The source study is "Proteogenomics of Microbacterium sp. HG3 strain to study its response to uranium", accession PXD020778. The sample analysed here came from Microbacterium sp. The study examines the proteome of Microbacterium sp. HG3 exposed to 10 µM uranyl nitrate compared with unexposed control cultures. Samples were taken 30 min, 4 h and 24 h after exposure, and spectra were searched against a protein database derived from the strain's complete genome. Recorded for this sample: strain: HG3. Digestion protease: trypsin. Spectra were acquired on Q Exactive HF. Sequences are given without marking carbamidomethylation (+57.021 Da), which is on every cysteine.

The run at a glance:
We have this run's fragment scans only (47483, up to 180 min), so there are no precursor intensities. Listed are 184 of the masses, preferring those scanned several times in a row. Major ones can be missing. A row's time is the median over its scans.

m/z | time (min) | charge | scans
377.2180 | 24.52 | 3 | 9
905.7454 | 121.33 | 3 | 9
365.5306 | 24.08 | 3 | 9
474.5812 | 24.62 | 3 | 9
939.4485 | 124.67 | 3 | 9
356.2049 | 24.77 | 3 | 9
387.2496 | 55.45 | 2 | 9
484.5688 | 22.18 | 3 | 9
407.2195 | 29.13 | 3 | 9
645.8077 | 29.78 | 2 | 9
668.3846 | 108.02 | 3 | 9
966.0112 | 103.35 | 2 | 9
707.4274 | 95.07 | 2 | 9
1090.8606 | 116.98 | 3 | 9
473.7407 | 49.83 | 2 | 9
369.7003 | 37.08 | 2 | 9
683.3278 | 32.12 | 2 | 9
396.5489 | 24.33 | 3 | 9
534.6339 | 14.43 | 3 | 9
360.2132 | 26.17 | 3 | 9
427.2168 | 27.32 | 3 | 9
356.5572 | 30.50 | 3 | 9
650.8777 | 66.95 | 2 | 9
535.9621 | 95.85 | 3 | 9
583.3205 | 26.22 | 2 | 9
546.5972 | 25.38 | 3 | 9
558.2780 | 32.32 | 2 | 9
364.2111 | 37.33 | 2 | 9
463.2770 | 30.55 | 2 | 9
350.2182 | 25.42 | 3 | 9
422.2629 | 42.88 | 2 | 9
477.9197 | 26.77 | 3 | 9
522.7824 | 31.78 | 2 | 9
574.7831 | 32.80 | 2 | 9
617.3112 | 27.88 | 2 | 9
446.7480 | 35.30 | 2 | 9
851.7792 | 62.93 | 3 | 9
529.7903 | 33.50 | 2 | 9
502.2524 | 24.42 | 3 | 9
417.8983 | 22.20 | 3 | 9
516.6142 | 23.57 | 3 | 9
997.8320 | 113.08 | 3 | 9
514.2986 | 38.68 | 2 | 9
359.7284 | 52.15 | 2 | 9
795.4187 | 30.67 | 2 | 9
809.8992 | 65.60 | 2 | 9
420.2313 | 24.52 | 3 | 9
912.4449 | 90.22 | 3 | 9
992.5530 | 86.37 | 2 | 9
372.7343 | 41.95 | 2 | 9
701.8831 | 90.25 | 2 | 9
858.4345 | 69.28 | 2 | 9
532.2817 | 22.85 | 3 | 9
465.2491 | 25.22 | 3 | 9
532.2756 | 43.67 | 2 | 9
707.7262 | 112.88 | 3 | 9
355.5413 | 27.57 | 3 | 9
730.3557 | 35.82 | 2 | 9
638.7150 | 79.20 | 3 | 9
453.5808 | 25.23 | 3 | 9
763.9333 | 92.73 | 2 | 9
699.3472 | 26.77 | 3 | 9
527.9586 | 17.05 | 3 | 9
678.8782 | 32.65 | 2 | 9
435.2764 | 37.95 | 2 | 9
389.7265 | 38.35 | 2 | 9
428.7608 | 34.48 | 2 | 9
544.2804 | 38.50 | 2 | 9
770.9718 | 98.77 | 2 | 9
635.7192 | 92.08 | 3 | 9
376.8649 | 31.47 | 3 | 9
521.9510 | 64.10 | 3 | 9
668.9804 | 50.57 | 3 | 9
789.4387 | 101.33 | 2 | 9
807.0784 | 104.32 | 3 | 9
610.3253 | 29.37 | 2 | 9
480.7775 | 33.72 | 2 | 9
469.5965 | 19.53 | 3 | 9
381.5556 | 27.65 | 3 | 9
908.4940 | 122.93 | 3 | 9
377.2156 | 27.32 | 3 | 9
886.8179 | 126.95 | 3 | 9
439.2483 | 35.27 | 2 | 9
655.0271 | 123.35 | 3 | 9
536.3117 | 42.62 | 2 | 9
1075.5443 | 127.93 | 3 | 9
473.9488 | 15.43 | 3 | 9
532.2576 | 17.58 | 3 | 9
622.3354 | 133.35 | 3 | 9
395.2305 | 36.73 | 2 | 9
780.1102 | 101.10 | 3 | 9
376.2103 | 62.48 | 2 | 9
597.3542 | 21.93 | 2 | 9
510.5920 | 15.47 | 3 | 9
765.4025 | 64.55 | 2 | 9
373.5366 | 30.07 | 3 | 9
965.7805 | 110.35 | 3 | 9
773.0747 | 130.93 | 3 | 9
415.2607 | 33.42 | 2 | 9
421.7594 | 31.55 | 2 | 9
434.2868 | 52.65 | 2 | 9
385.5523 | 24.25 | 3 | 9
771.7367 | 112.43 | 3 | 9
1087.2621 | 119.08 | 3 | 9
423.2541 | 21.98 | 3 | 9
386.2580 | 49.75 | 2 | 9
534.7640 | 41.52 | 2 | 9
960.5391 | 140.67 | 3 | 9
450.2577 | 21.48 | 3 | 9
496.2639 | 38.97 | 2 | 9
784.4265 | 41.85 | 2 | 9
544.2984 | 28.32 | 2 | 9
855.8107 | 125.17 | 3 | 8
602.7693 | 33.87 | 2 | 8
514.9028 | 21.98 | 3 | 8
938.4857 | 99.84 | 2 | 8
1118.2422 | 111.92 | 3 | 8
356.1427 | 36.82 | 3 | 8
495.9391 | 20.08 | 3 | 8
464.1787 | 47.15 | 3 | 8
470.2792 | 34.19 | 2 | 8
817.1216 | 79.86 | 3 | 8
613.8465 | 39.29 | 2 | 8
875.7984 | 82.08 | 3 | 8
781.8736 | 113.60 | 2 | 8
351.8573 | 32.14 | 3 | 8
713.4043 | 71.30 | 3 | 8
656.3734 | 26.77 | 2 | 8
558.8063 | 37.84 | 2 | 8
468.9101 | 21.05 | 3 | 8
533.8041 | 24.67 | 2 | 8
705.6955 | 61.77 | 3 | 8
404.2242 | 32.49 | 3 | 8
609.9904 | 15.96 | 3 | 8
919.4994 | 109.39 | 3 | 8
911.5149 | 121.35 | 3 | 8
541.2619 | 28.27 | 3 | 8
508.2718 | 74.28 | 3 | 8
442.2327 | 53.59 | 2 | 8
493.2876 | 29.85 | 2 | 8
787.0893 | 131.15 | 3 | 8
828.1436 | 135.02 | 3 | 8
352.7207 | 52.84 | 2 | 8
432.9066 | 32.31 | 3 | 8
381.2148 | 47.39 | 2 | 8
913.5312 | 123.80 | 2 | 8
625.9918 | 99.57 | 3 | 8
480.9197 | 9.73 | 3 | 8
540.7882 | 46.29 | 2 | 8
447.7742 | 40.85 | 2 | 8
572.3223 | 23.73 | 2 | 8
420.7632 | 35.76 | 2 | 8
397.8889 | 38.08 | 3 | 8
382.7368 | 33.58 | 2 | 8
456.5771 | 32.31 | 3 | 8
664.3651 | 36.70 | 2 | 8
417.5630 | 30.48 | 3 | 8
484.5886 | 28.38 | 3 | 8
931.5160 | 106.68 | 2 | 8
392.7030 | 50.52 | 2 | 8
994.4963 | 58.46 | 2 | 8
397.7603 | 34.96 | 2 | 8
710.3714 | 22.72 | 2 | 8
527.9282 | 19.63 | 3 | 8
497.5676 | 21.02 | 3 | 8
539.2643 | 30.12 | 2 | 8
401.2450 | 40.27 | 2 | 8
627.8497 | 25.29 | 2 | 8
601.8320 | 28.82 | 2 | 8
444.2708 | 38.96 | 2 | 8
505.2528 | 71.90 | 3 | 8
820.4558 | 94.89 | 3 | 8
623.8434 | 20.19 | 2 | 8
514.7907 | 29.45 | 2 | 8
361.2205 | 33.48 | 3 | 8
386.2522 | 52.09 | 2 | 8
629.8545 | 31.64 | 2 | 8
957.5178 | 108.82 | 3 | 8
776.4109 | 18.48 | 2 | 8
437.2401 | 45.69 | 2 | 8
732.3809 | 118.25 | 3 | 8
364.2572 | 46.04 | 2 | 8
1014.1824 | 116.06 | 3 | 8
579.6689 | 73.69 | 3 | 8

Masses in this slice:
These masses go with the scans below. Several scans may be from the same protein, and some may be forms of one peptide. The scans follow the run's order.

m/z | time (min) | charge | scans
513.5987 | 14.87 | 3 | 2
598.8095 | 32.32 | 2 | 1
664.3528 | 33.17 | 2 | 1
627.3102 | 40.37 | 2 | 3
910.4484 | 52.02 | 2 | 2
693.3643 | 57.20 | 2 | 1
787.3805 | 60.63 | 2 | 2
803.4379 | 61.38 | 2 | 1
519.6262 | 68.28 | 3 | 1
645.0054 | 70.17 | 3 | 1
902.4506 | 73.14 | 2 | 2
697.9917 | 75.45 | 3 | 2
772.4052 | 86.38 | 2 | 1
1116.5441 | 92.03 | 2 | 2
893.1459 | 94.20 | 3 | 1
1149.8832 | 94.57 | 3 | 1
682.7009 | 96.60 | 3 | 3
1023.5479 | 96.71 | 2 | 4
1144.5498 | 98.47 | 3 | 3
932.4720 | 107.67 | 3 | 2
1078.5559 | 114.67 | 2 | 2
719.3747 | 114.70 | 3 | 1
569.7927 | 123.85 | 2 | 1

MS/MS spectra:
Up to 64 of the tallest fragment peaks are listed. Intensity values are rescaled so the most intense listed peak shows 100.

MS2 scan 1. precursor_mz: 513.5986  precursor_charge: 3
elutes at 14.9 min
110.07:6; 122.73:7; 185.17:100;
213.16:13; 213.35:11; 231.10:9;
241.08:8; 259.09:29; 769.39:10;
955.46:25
Fragment ions: {"769.39": "y8", "955.46": "y10", "213.16": "b2", "185.17": "a2", "231.10": "internal EE-CO", "241.08": "internal EE-H2O", "259.09": "internal EE", "110.07": "immonium H"}
Suggested sequence: LVEEIGEGKHAGQTA [0.60]; alternatively something unlisted [0.40]
Source protein: Type 1 glutamine amidotransferase (NMQ05_13820, A0ACD4B430, Microbacterium maritypicum), if the peptide is right

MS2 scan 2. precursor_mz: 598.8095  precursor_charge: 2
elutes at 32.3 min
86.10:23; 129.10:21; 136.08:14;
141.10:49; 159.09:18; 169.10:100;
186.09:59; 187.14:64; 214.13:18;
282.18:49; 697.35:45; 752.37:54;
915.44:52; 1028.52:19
Fragment ions: {"752.37": "y7", "1028.52": "y9", "169.10": "b2", "282.18": "b3", "141.10": "a2", "86.10": "immonium L/I", "136.08": "immonium Y"}
Suggested sequence: PALYGAQYSAR [0.80]; alternatively something unlisted [0.20]
Source protein: Diaminopimelate decarboxylase (lysA, A0AAD3X6Q1, Microbacterium maritypicum), if the peptide is right

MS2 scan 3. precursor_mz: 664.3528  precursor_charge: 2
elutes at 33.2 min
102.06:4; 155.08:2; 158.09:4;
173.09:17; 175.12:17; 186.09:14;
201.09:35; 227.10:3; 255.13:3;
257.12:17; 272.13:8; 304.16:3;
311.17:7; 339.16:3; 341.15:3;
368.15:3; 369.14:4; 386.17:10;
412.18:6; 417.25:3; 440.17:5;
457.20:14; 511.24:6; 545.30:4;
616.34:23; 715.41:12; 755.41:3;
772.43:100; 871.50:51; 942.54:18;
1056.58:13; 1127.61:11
Fragment ions: {"175.12": "y1", "304.16": "y2", "417.25": "y3", "545.30": "y4", "616.34": "y5", "715.41": "y6", "772.43": "y7", "871.50": "y8", "942.54": "y9", "1056.58": "y10", "1127.61": "y11", "201.09": "b2", "272.13": "b3", "386.17": "b4", "457.20": "b5", "158.09": "y1-NH3", "755.41": "y7-NH3", "368.15": "b4-H2O", "369.14": "b4-NH3", "173.09": "a2", "186.09": "internal AN", "257.12": "internal ANA", "102.06": "immonium E"}
Suggested sequence: AEANAVGVAQIER [0.75]; alternatively AEANAVGVAQLER [0.25]
Source protein: Anthranilate phosphoribosyltransferase (trpD1, A0A4Y4B3H3, Microbacterium maritypicum)

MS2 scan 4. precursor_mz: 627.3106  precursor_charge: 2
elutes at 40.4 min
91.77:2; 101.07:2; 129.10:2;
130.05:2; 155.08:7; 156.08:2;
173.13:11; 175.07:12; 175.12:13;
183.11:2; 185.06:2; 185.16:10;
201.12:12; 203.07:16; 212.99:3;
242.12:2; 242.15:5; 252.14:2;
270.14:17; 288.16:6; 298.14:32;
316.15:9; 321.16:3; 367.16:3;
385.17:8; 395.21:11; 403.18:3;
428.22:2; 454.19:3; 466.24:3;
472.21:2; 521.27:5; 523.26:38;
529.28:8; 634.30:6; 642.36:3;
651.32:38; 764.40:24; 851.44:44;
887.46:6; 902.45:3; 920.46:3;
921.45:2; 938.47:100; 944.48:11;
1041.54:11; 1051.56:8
Fragment ions: {"175.12": "y1", "395.21": "y3", "466.24": "y4", "523.26": "y5", "651.32": "y6", "764.40": "y7", "851.44": "y8", "938.47": "y9", "1051.56": "y10", "203.07": "b2", "316.15": "b3", "403.18": "b4", "321.16": "y2-NH3", "634.30": "y6-NH3", "920.46": "y9-H2O", "921.45": "y9-NH3", "185.06": "b2-H2O", "298.14": "b3-H2O", "385.17": "b4-H2O", "472.21": "b5-H2O", "175.07": "a2", "288.16": "a3", "173.13": "internal SI-CO", "183.11": "internal SI-H2O", "201.12": "internal SI", "242.15": "internal LQ", "101.07": "immonium Q"}
Suggested sequence: DSISSLQGAGYR [0.99]
Source protein: thioredoxin-dependent peroxiredoxin (bcp, A0AAJ5SGC8, Microbacterium maritypicum)

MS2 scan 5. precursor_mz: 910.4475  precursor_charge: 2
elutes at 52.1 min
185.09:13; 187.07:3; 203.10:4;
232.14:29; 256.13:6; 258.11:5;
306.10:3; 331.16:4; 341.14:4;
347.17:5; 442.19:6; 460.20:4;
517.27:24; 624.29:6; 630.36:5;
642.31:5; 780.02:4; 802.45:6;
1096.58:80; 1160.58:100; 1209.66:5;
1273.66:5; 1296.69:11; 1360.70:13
Fragment ions: {"232.14": "y2", "347.17": "y3", "517.27": "y5", "630.36": "y6", "802.45": "y8", "1160.58": "y11", "1273.66": "y12", "1360.70": "y13", "203.10": "b2", "331.16": "b4", "460.20": "b5", "1096.58": "y11-CH4SO", "1209.66": "y12-CH4SO", "1296.69": "y13-CH4SO", "185.09": "b2-H2O", "256.13": "b3-H2O", "442.19": "b5-H2O", "642.31": "b7-H2O", "187.07": "internal GE", "258.11": "internal AGE"}
Suggested sequence: TTAGESLPNM[+15.9949]TAIGLDGR [0.99]

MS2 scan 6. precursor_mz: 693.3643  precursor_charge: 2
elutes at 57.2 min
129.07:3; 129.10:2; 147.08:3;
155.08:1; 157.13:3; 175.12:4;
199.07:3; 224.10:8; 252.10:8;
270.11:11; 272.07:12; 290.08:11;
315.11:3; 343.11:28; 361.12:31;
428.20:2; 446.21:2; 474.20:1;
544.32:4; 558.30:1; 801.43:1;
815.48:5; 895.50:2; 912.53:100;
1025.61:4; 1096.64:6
Fragment ions: {"175.12": "y1", "544.32": "y5", "815.48": "y8", "912.53": "y9", "1025.61": "y10", "1096.64": "y11", "290.08": "b2", "361.12": "b3", "474.20": "b4", "895.50": "y9-NH3", "272.07": "b2-H2O", "343.11": "b3-H2O", "446.21": "a4", "155.08": "internal PG"}
Suggested sequence: ECAIPGTLGLAQR [0.99]
Source protein: DUF917 domain-containing protein (NMQ05_01570, A0ACD4B6C6, Microbacterium maritypicum)

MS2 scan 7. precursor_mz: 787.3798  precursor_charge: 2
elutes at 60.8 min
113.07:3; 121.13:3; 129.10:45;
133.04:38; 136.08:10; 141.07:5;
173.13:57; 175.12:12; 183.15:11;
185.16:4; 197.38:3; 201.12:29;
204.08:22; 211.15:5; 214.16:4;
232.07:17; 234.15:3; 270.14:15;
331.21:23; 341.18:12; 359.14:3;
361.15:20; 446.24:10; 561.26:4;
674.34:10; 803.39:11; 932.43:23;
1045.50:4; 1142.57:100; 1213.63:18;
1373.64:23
Fragment ions: {"175.12": "y1", "331.21": "y3", "446.24": "y4", "561.26": "y5", "674.34": "y6", "803.39": "y7", "932.43": "y8", "1142.57": "y10", "1373.64": "y12", "201.12": "b2", "361.15": "b3", "173.13": "a2", "183.15": "internal PI-CO", "204.08": "internal CA-CO", "211.15": "internal PI", "232.07": "internal CA", "133.04": "immonium C(cam)"}
Suggested sequence: TVCAPIEEIDDGVR [0.99]

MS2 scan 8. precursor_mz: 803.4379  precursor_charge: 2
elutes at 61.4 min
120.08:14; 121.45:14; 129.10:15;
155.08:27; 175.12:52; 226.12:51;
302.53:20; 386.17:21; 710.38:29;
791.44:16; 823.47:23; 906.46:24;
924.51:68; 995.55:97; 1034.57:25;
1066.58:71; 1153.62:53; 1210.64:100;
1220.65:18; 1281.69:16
Fragment ions: {"175.12": "y1", "710.38": "y6", "823.47": "y7", "924.51": "y8", "995.55": "y9", "1066.58": "y10", "1153.62": "y11", "1210.64": "y12", "1281.69": "y13", "155.08": "internal GP", "226.12": "internal AGP"}
Suggested sequence: VAGPAGSAATLSTAYLR [0.99]

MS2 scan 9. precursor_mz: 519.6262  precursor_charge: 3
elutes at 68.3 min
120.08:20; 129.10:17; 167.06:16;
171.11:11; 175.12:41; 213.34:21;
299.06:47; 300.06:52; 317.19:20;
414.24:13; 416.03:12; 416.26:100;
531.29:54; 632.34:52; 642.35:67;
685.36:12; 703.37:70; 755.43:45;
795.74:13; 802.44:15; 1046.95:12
Fragment ions: {"175.12": "y1", "317.19": "y3", "416.26": "y4", "531.29": "y5", "632.34": "y6", "703.37": "y7", "802.44": "y8", "414.24": "b4", "642.35": "b6", "755.43": "b7", "685.36": "y7-H2O", "171.11": "internal VA"}
Suggested sequence: DGKLDILVATDVAAR [0.99]
Source protein: ATP-dependent RNA helicase DeaD (deaD, A0A4Y4B6P1, Microbacterium maritypicum)

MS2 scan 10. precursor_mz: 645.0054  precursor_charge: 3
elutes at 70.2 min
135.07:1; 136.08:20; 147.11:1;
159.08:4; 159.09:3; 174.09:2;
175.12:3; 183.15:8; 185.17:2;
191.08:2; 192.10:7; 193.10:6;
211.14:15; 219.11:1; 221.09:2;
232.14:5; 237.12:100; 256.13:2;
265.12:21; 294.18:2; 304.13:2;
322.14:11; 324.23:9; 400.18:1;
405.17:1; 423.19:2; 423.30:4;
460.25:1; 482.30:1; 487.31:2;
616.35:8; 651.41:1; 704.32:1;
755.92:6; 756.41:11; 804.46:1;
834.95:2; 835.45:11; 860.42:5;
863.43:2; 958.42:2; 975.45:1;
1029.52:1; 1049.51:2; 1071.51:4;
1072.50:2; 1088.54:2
Fragment ions: {"175.12": "y1", "232.14": "y2", "487.31": "y4", "616.35": "y5", "860.42": "y7", "975.45": "y8", "1088.54": "y9", "755.92": "y13(2+)", "834.95": "y15(2+)", "265.12": "b2", "322.14": "b3", "423.19": "b4", "958.42": "y8-NH3", "1071.51": "y9-NH3", "304.13": "b3-H2O", "237.12": "a2", "159.08": "internal GT", "183.15": "internal PL-CO", "193.10": "internal YG-CO", "211.14": "internal PL", "221.09": "internal YG", "256.13": "internal GTP", "324.23": "internal PLL", "423.30": "internal PLLV", "651.41": "internal PLLVLD", "136.08": "immonium Y"}
Suggested sequence: TYGTPLLVLDEDEVRGR [0.99]
Source protein: Diaminopimelate decarboxylase (lysA, A0AAD3X6Q1, Microbacterium maritypicum)

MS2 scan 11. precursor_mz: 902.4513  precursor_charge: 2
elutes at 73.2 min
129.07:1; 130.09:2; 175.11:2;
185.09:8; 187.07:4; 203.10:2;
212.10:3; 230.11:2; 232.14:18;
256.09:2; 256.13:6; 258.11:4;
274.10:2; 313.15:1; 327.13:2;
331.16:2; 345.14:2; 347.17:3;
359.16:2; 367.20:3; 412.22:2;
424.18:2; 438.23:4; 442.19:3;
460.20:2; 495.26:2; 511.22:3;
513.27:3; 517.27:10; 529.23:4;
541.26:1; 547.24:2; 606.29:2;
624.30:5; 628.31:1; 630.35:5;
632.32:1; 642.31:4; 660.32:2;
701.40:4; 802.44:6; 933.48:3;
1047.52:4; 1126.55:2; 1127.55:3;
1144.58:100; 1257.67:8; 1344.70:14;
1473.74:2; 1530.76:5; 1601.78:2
Against scan 5, the neutral mass is about 15.99 Da lighter. Recurring here: scan 5's b2, b4, b5, y2, y3, y5, y6 and y8. Shifted by that mass: scan 5's y11 to 1144.58, y12 to 1257.67, y13 to 1344.70.
Fragment ions: {"232.14": "y2", "347.17": "y3", "517.27": "y5", "630.35": "y6", "701.40": "y7", "802.44": "y8", "933.48": "y9", "1047.52": "y10", "1144.58": "y11", "1257.67": "y12", "1344.70": "y13", "1473.74": "y14", "1530.76": "y15", "203.10": "b2", "331.16": "b4", "460.20": "b5", "547.24": "b6", "660.32": "b7", "1127.55": "y11-NH3", "185.09": "b2-H2O", "256.13": "b3-H2O", "313.15": "b4-H2O", "442.19": "b5-H2O", "529.23": "b6-H2O", "642.31": "b7-H2O", "175.11": "a2", "632.32": "a7", "129.07": "internal AG", "187.07": "internal GE", "212.10": "internal PN", "230.11": "internal TAG", "256.09": "internal GES-H2O", "258.11": "internal AGE", "274.10": "internal GES", "345.14": "internal AGES", "359.16": "internal TAGE", "412.22": "internal SLPN", "628.31": "internal PNMTAI"}
Suggested sequence: TTAGESLPNMTAIGLDGR [0.99]

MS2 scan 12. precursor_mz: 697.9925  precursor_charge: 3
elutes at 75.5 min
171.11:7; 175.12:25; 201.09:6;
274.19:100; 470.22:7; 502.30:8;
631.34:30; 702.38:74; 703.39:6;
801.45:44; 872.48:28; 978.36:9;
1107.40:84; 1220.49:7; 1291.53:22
Fragment ions: {"175.12": "y1", "274.19": "y2", "502.30": "y4", "631.34": "y5", "702.38": "y6", "801.45": "y7", "872.48": "y8", "470.22": "b5", "978.36": "b9", "1107.40": "b10", "1220.49": "b11", "1291.53": "b12", "171.11": "internal AV", "201.09": "internal AE"}
Suggested sequence: AGGFHYDDDELAVAELDVR [0.99]

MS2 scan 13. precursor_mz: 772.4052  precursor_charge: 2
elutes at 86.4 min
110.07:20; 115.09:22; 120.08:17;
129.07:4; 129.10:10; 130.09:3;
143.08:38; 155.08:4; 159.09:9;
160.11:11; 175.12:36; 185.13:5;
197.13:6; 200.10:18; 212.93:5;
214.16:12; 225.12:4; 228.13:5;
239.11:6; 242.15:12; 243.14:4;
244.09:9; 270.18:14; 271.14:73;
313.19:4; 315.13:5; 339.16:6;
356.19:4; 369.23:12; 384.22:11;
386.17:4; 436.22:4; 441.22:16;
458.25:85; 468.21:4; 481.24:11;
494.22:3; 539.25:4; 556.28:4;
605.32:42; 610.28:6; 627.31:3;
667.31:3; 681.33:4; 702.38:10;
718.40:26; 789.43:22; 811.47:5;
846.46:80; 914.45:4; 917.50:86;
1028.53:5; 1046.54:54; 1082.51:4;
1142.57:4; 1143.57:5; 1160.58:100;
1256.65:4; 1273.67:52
Fragment ions: {"175.12": "y1", "458.25": "y3", "605.32": "y4", "718.40": "y5", "789.43": "y6", "846.46": "y7", "917.50": "y8", "1046.54": "y9", "1160.58": "y10", "1273.67": "y11", "143.08": "b2", "271.14": "b3", "384.22": "b4", "627.31": "b6", "441.22": "y3-NH3", "1028.53": "y9-H2O", "1142.57": "y10-H2O", "1143.57": "y10-NH3", "1256.65": "y11-NH3", "481.24": "b5-NH3", "610.28": "b6-NH3", "681.33": "b7-NH3", "115.09": "a2", "243.14": "a3", "129.07": "internal AG", "185.13": "internal AL", "200.10": "internal AQ", "214.16": "internal QL-CO", "228.13": "internal LN", "242.15": "internal QL", "244.09": "internal NE", "315.13": "internal NEA", "356.19": "internal QLN", "120.08": "immonium F", "159.09": "immonium W"}
Suggested sequence: AAQLNEAGALFPWR [0.99]

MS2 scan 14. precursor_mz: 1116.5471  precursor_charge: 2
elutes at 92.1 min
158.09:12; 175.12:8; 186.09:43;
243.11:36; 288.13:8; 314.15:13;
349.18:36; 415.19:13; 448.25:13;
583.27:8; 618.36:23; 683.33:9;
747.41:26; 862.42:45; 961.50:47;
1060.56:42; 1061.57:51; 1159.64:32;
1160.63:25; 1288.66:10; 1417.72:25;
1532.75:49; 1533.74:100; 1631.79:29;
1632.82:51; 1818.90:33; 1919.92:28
Fragment ions: {"175.12": "y1", "349.18": "y3", "448.25": "y4", "618.36": "y6", "747.41": "y7", "862.42": "y8", "961.50": "y9", "1060.56": "y10", "1159.64": "y11", "1288.66": "y12", "1417.72": "y13", "1532.75": "y14", "1631.79": "y15", "186.09": "b2", "243.11": "b3", "314.15": "b4", "415.19": "b5", "583.27": "b6-H2O", "158.09": "a2", "288.13": "internal TW", "1061.57": "y10 isotope"}
Suggested sequence: NAGATWVDEEVVVDEGLVSSR [0.99]
Source protein: Type 1 glutamine amidotransferase (NMQ05_13820, A0ACD4B430, Microbacterium maritypicum)

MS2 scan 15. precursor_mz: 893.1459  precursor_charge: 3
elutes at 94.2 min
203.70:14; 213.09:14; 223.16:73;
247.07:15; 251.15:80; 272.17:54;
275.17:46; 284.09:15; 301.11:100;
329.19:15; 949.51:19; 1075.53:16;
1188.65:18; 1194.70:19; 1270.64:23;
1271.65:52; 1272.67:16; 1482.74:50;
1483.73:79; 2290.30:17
Fragment ions: nothing assigned
Suggested sequence: none found

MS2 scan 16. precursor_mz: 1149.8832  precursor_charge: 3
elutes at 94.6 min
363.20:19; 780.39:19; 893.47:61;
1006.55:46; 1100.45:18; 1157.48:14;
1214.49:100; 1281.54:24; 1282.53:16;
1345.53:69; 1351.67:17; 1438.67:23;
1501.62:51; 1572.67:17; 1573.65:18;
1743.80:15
Fragment ions: {"363.20": "y3", "1100.45": "y10", "1157.48": "y11", "1214.49": "y12", "1345.53": "y13", "1501.62": "y15", "1572.67": "y16", "780.39": "b7", "893.47": "b8", "1006.55": "b9", "1351.67": "b12"}
Suggested sequence: ALHTEDLLITDESGPIGLAGVMGGGTTEM[+15.9949]SDSTR [0.90]

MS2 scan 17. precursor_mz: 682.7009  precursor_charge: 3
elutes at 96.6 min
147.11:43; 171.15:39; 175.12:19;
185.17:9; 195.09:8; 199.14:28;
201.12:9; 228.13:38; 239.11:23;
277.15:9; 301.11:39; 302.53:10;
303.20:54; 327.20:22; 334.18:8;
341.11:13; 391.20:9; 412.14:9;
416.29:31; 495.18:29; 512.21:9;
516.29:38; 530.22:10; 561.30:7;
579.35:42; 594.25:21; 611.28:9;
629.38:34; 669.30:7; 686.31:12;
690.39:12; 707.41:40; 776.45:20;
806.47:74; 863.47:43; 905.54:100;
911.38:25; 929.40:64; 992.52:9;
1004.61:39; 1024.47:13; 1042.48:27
Fragment ions: {"147.11": "y1", "303.20": "y3", "416.29": "y4", "579.35": "y5", "707.41": "y6", "806.47": "y7", "905.54": "y8", "1004.61": "y9", "301.11": "b3", "530.22": "b6", "686.31": "b8", "929.40": "b11", "1042.48": "b12", "690.39": "y6-NH3", "341.11": "b4-NH3", "412.14": "b5-NH3", "512.21": "b6-H2O", "611.28": "b7-H2O", "911.38": "b11-H2O", "1024.47": "b12-H2O", "171.15": "internal VV-CO", "199.14": "internal VV", "201.12": "internal TV", "228.13": "internal VQ", "277.15": "internal YL", "327.20": "internal VVQ", "391.20": "internal VQY"}
Suggested sequence: QGDGATVGAGDLVVVQYLGVK [0.99]

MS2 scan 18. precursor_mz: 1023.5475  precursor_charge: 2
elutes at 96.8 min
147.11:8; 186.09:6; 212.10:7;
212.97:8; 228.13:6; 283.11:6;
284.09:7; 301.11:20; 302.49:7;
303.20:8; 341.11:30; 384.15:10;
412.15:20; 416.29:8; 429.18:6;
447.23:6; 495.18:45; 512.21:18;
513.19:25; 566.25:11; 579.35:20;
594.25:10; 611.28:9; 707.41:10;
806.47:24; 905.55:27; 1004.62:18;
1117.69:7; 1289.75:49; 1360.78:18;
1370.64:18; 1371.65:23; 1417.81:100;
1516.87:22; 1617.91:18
Same neutral mass as scan 17, at another charge and at about the same time. The peaks in common include scan 17's y1, y3, y4, y5, y6, y7, y8 and y9.
Fragment ions: {"147.11": "y1", "303.20": "y3", "416.29": "y4", "579.35": "y5", "707.41": "y6", "806.47": "y7", "905.55": "y8", "1004.62": "y9", "1117.69": "y10", "1289.75": "y12", "1360.78": "y13", "1417.81": "y14", "1516.87": "y15", "1617.91": "y16", "186.09": "b2", "301.11": "b3", "429.18": "b5", "283.11": "b3-H2O", "284.09": "b3-NH3", "341.11": "b4-NH3", "412.15": "b5-NH3", "512.21": "b6-H2O", "513.19": "b6-NH3", "611.28": "b7-H2O", "228.13": "internal VQ"}
Suggested sequence: QGDGATVGAGDLVVVQYLGVK [0.99]

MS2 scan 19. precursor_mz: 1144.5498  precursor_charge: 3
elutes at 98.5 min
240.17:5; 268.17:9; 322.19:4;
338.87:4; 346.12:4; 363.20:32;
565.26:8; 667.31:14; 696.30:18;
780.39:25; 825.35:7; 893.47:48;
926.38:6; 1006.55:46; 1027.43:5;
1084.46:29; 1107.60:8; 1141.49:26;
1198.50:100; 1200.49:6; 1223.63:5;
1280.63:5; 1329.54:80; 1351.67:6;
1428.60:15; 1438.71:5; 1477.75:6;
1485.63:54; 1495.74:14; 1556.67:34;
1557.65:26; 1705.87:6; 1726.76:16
Compared with scan 16, the neutral mass is about 16.00 Da lighter. The peaks in common include scan 16's b7, b8, b9, b12 and y3. Moved by the same mass: scan 16's y10 to 1084.46, y11 to 1141.49, y12 to 1198.50, y13 to 1329.54, y15 to 1485.63.
Fragment ions: {"363.20": "y3", "565.26": "y5", "696.30": "y6", "825.35": "y7", "926.38": "y8", "1027.43": "y9", "1084.46": "y10", "1141.49": "y11", "1198.50": "y12", "1329.54": "y13", "1428.60": "y14", "1485.63": "y15", "1556.67": "y16", "1726.76": "y18", "322.19": "b3", "667.31": "b6", "780.39": "b7", "893.47": "b8", "1006.55": "b9", "1107.60": "b10", "1351.67": "b12", "1438.71": "b13", "1495.74": "b14", "1705.87": "b16", "268.17": "internal GPI", "346.12": "internal TED"}
Suggested sequence: ALHTEDLLITDESGPIGLAGVMGGGTTEMSDSTR [0.99]

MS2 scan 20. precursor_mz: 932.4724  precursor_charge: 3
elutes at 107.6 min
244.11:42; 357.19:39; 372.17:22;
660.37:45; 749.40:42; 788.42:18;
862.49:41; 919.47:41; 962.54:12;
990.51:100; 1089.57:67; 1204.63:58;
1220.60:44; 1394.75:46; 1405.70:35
Fragment ions: {"660.37": "y6", "788.42": "y7", "919.47": "y8", "990.51": "y9", "1089.57": "y10", "1220.60": "y11", "1405.70": "y13", "749.40": "b8", "862.49": "b9", "1204.63": "b13", "244.11": "internal WG", "372.17": "internal WGQ"}
Suggested sequence: LGLHAADAIVDGAWGQMVAMQGTDIVR [0.90]
Source protein: 6-phosphofructokinase (NMQ05_10515, A0ACD4B289, Microbacterium maritypicum)

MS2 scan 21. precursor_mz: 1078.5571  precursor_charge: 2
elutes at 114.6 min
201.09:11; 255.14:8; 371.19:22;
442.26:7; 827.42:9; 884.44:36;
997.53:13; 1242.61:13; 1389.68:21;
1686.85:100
Fragment ions: {"827.42": "y7", "884.44": "y8", "997.53": "y9", "1242.61": "y11", "1389.68": "y12", "1686.85": "y15", "201.09": "b2", "371.19": "b4"}
Suggested sequence: AELGVPTVFNMLGPLCNPAR [0.90]
Source protein: Anthranilate phosphoribosyltransferase (trpD1, A0A4Y4B3H3, Microbacterium maritypicum)

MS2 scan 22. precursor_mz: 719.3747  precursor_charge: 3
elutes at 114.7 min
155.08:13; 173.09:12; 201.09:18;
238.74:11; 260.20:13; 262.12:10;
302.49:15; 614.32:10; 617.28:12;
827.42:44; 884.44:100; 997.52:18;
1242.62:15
The same neutral mass as scan 21, at another charge and at about the same time. Shared peaks include that scan's b2, y7, y8, y9 and y11.
Fragment ions: {"617.28": "y5", "827.42": "y7", "884.44": "y8", "997.52": "y9", "1242.62": "y11", "201.09": "b2", "173.09": "a2", "155.08": "internal GP", "262.12": "internal FN"}
Suggested sequence: AELGVPTVFNMLGPLCNPAR [0.90]
Source protein: Anthranilate phosphoribosyltransferase (trpD1, A0A4Y4B3H3, Microbacterium maritypicum)

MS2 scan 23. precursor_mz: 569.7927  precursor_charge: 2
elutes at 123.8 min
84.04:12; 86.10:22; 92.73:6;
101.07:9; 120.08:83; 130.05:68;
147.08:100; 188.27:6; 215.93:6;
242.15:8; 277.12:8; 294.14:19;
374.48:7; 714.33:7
Fragment ions: {"147.08": "y1", "294.14": "y2", "242.15": "b2", "130.05": "y1-NH3", "277.12": "y2-NH3", "714.33": "b6-H2O", "101.07": "a1", "84.04": "immonium E-H2O", "86.10": "immonium L/I", "120.08": "immonium F"}
Suggested sequence: QLEFVDLFQ [0.90]

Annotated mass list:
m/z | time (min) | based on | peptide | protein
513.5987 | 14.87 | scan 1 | LVEEIGEGKHAGQTA (uncertain) | Type 1 glutamine amidotransferase (A0ACD4B430), if the peptide is right
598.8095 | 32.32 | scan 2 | PALYGAQYSAR (uncertain) | lysA, if the peptide is right
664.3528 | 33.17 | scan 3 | AEANAVGVAQIER (I or L uncertain) | trpD1
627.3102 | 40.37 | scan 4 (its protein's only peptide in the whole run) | DSISSLQGAGYR | bcp (rests on one peptide)
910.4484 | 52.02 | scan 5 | TTAGESLPNM[+15.9949]TAIGLDGR | -
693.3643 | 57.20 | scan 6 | ECAIPGTLGLAQR | DUF917 domain-containing protein (A0ACD4B6C6)
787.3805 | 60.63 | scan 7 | TVCAPIEEIDDGVR | -
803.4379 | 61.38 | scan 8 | VAGPAGSAATLSTAYLR | -
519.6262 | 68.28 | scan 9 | DGKLDILVATDVAAR | deaD
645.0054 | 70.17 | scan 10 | TYGTPLLVLDEDEVRGR | lysA
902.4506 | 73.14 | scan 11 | TTAGESLPNMTAIGLDGR | -
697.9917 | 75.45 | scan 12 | AGGFHYDDDELAVAELDVR | -
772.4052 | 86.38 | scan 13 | AAQLNEAGALFPWR | -
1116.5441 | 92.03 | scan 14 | NAGATWVDEEVVVDEGLVSSR | Type 1 glutamine amidotransferase (A0ACD4B430)
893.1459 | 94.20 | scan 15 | unassigned | -
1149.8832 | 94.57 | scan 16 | ALHTEDLLITDESGPIGLAGVMGGGTTEM[+15.9949]SDSTR | -
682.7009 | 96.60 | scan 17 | QGDGATVGAGDLVVVQYLGVK | -
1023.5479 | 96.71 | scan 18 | QGDGATVGAGDLVVVQYLGVK | -
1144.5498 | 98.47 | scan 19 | ALHTEDLLITDESGPIGLAGVMGGGTTEMSDSTR | -
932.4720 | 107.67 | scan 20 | LGLHAADAIVDGAWGQMVAMQGTDIVR | 6-phosphofructokinase (A0ACD4B289)
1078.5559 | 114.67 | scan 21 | AELGVPTVFNMLGPLCNPAR | trpD1
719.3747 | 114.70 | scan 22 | AELGVPTVFNMLGPLCNPAR | trpD1
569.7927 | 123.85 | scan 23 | QLEFVDLFQ | -

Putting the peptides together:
- Scans 3, 21 and 22: 2 peptides of Anthranilate phosphoribosyltransferase (trpD1, A0A4Y4B3H3, Microbacterium maritypicum). These scans cover residues 171-203 of its 356 residues.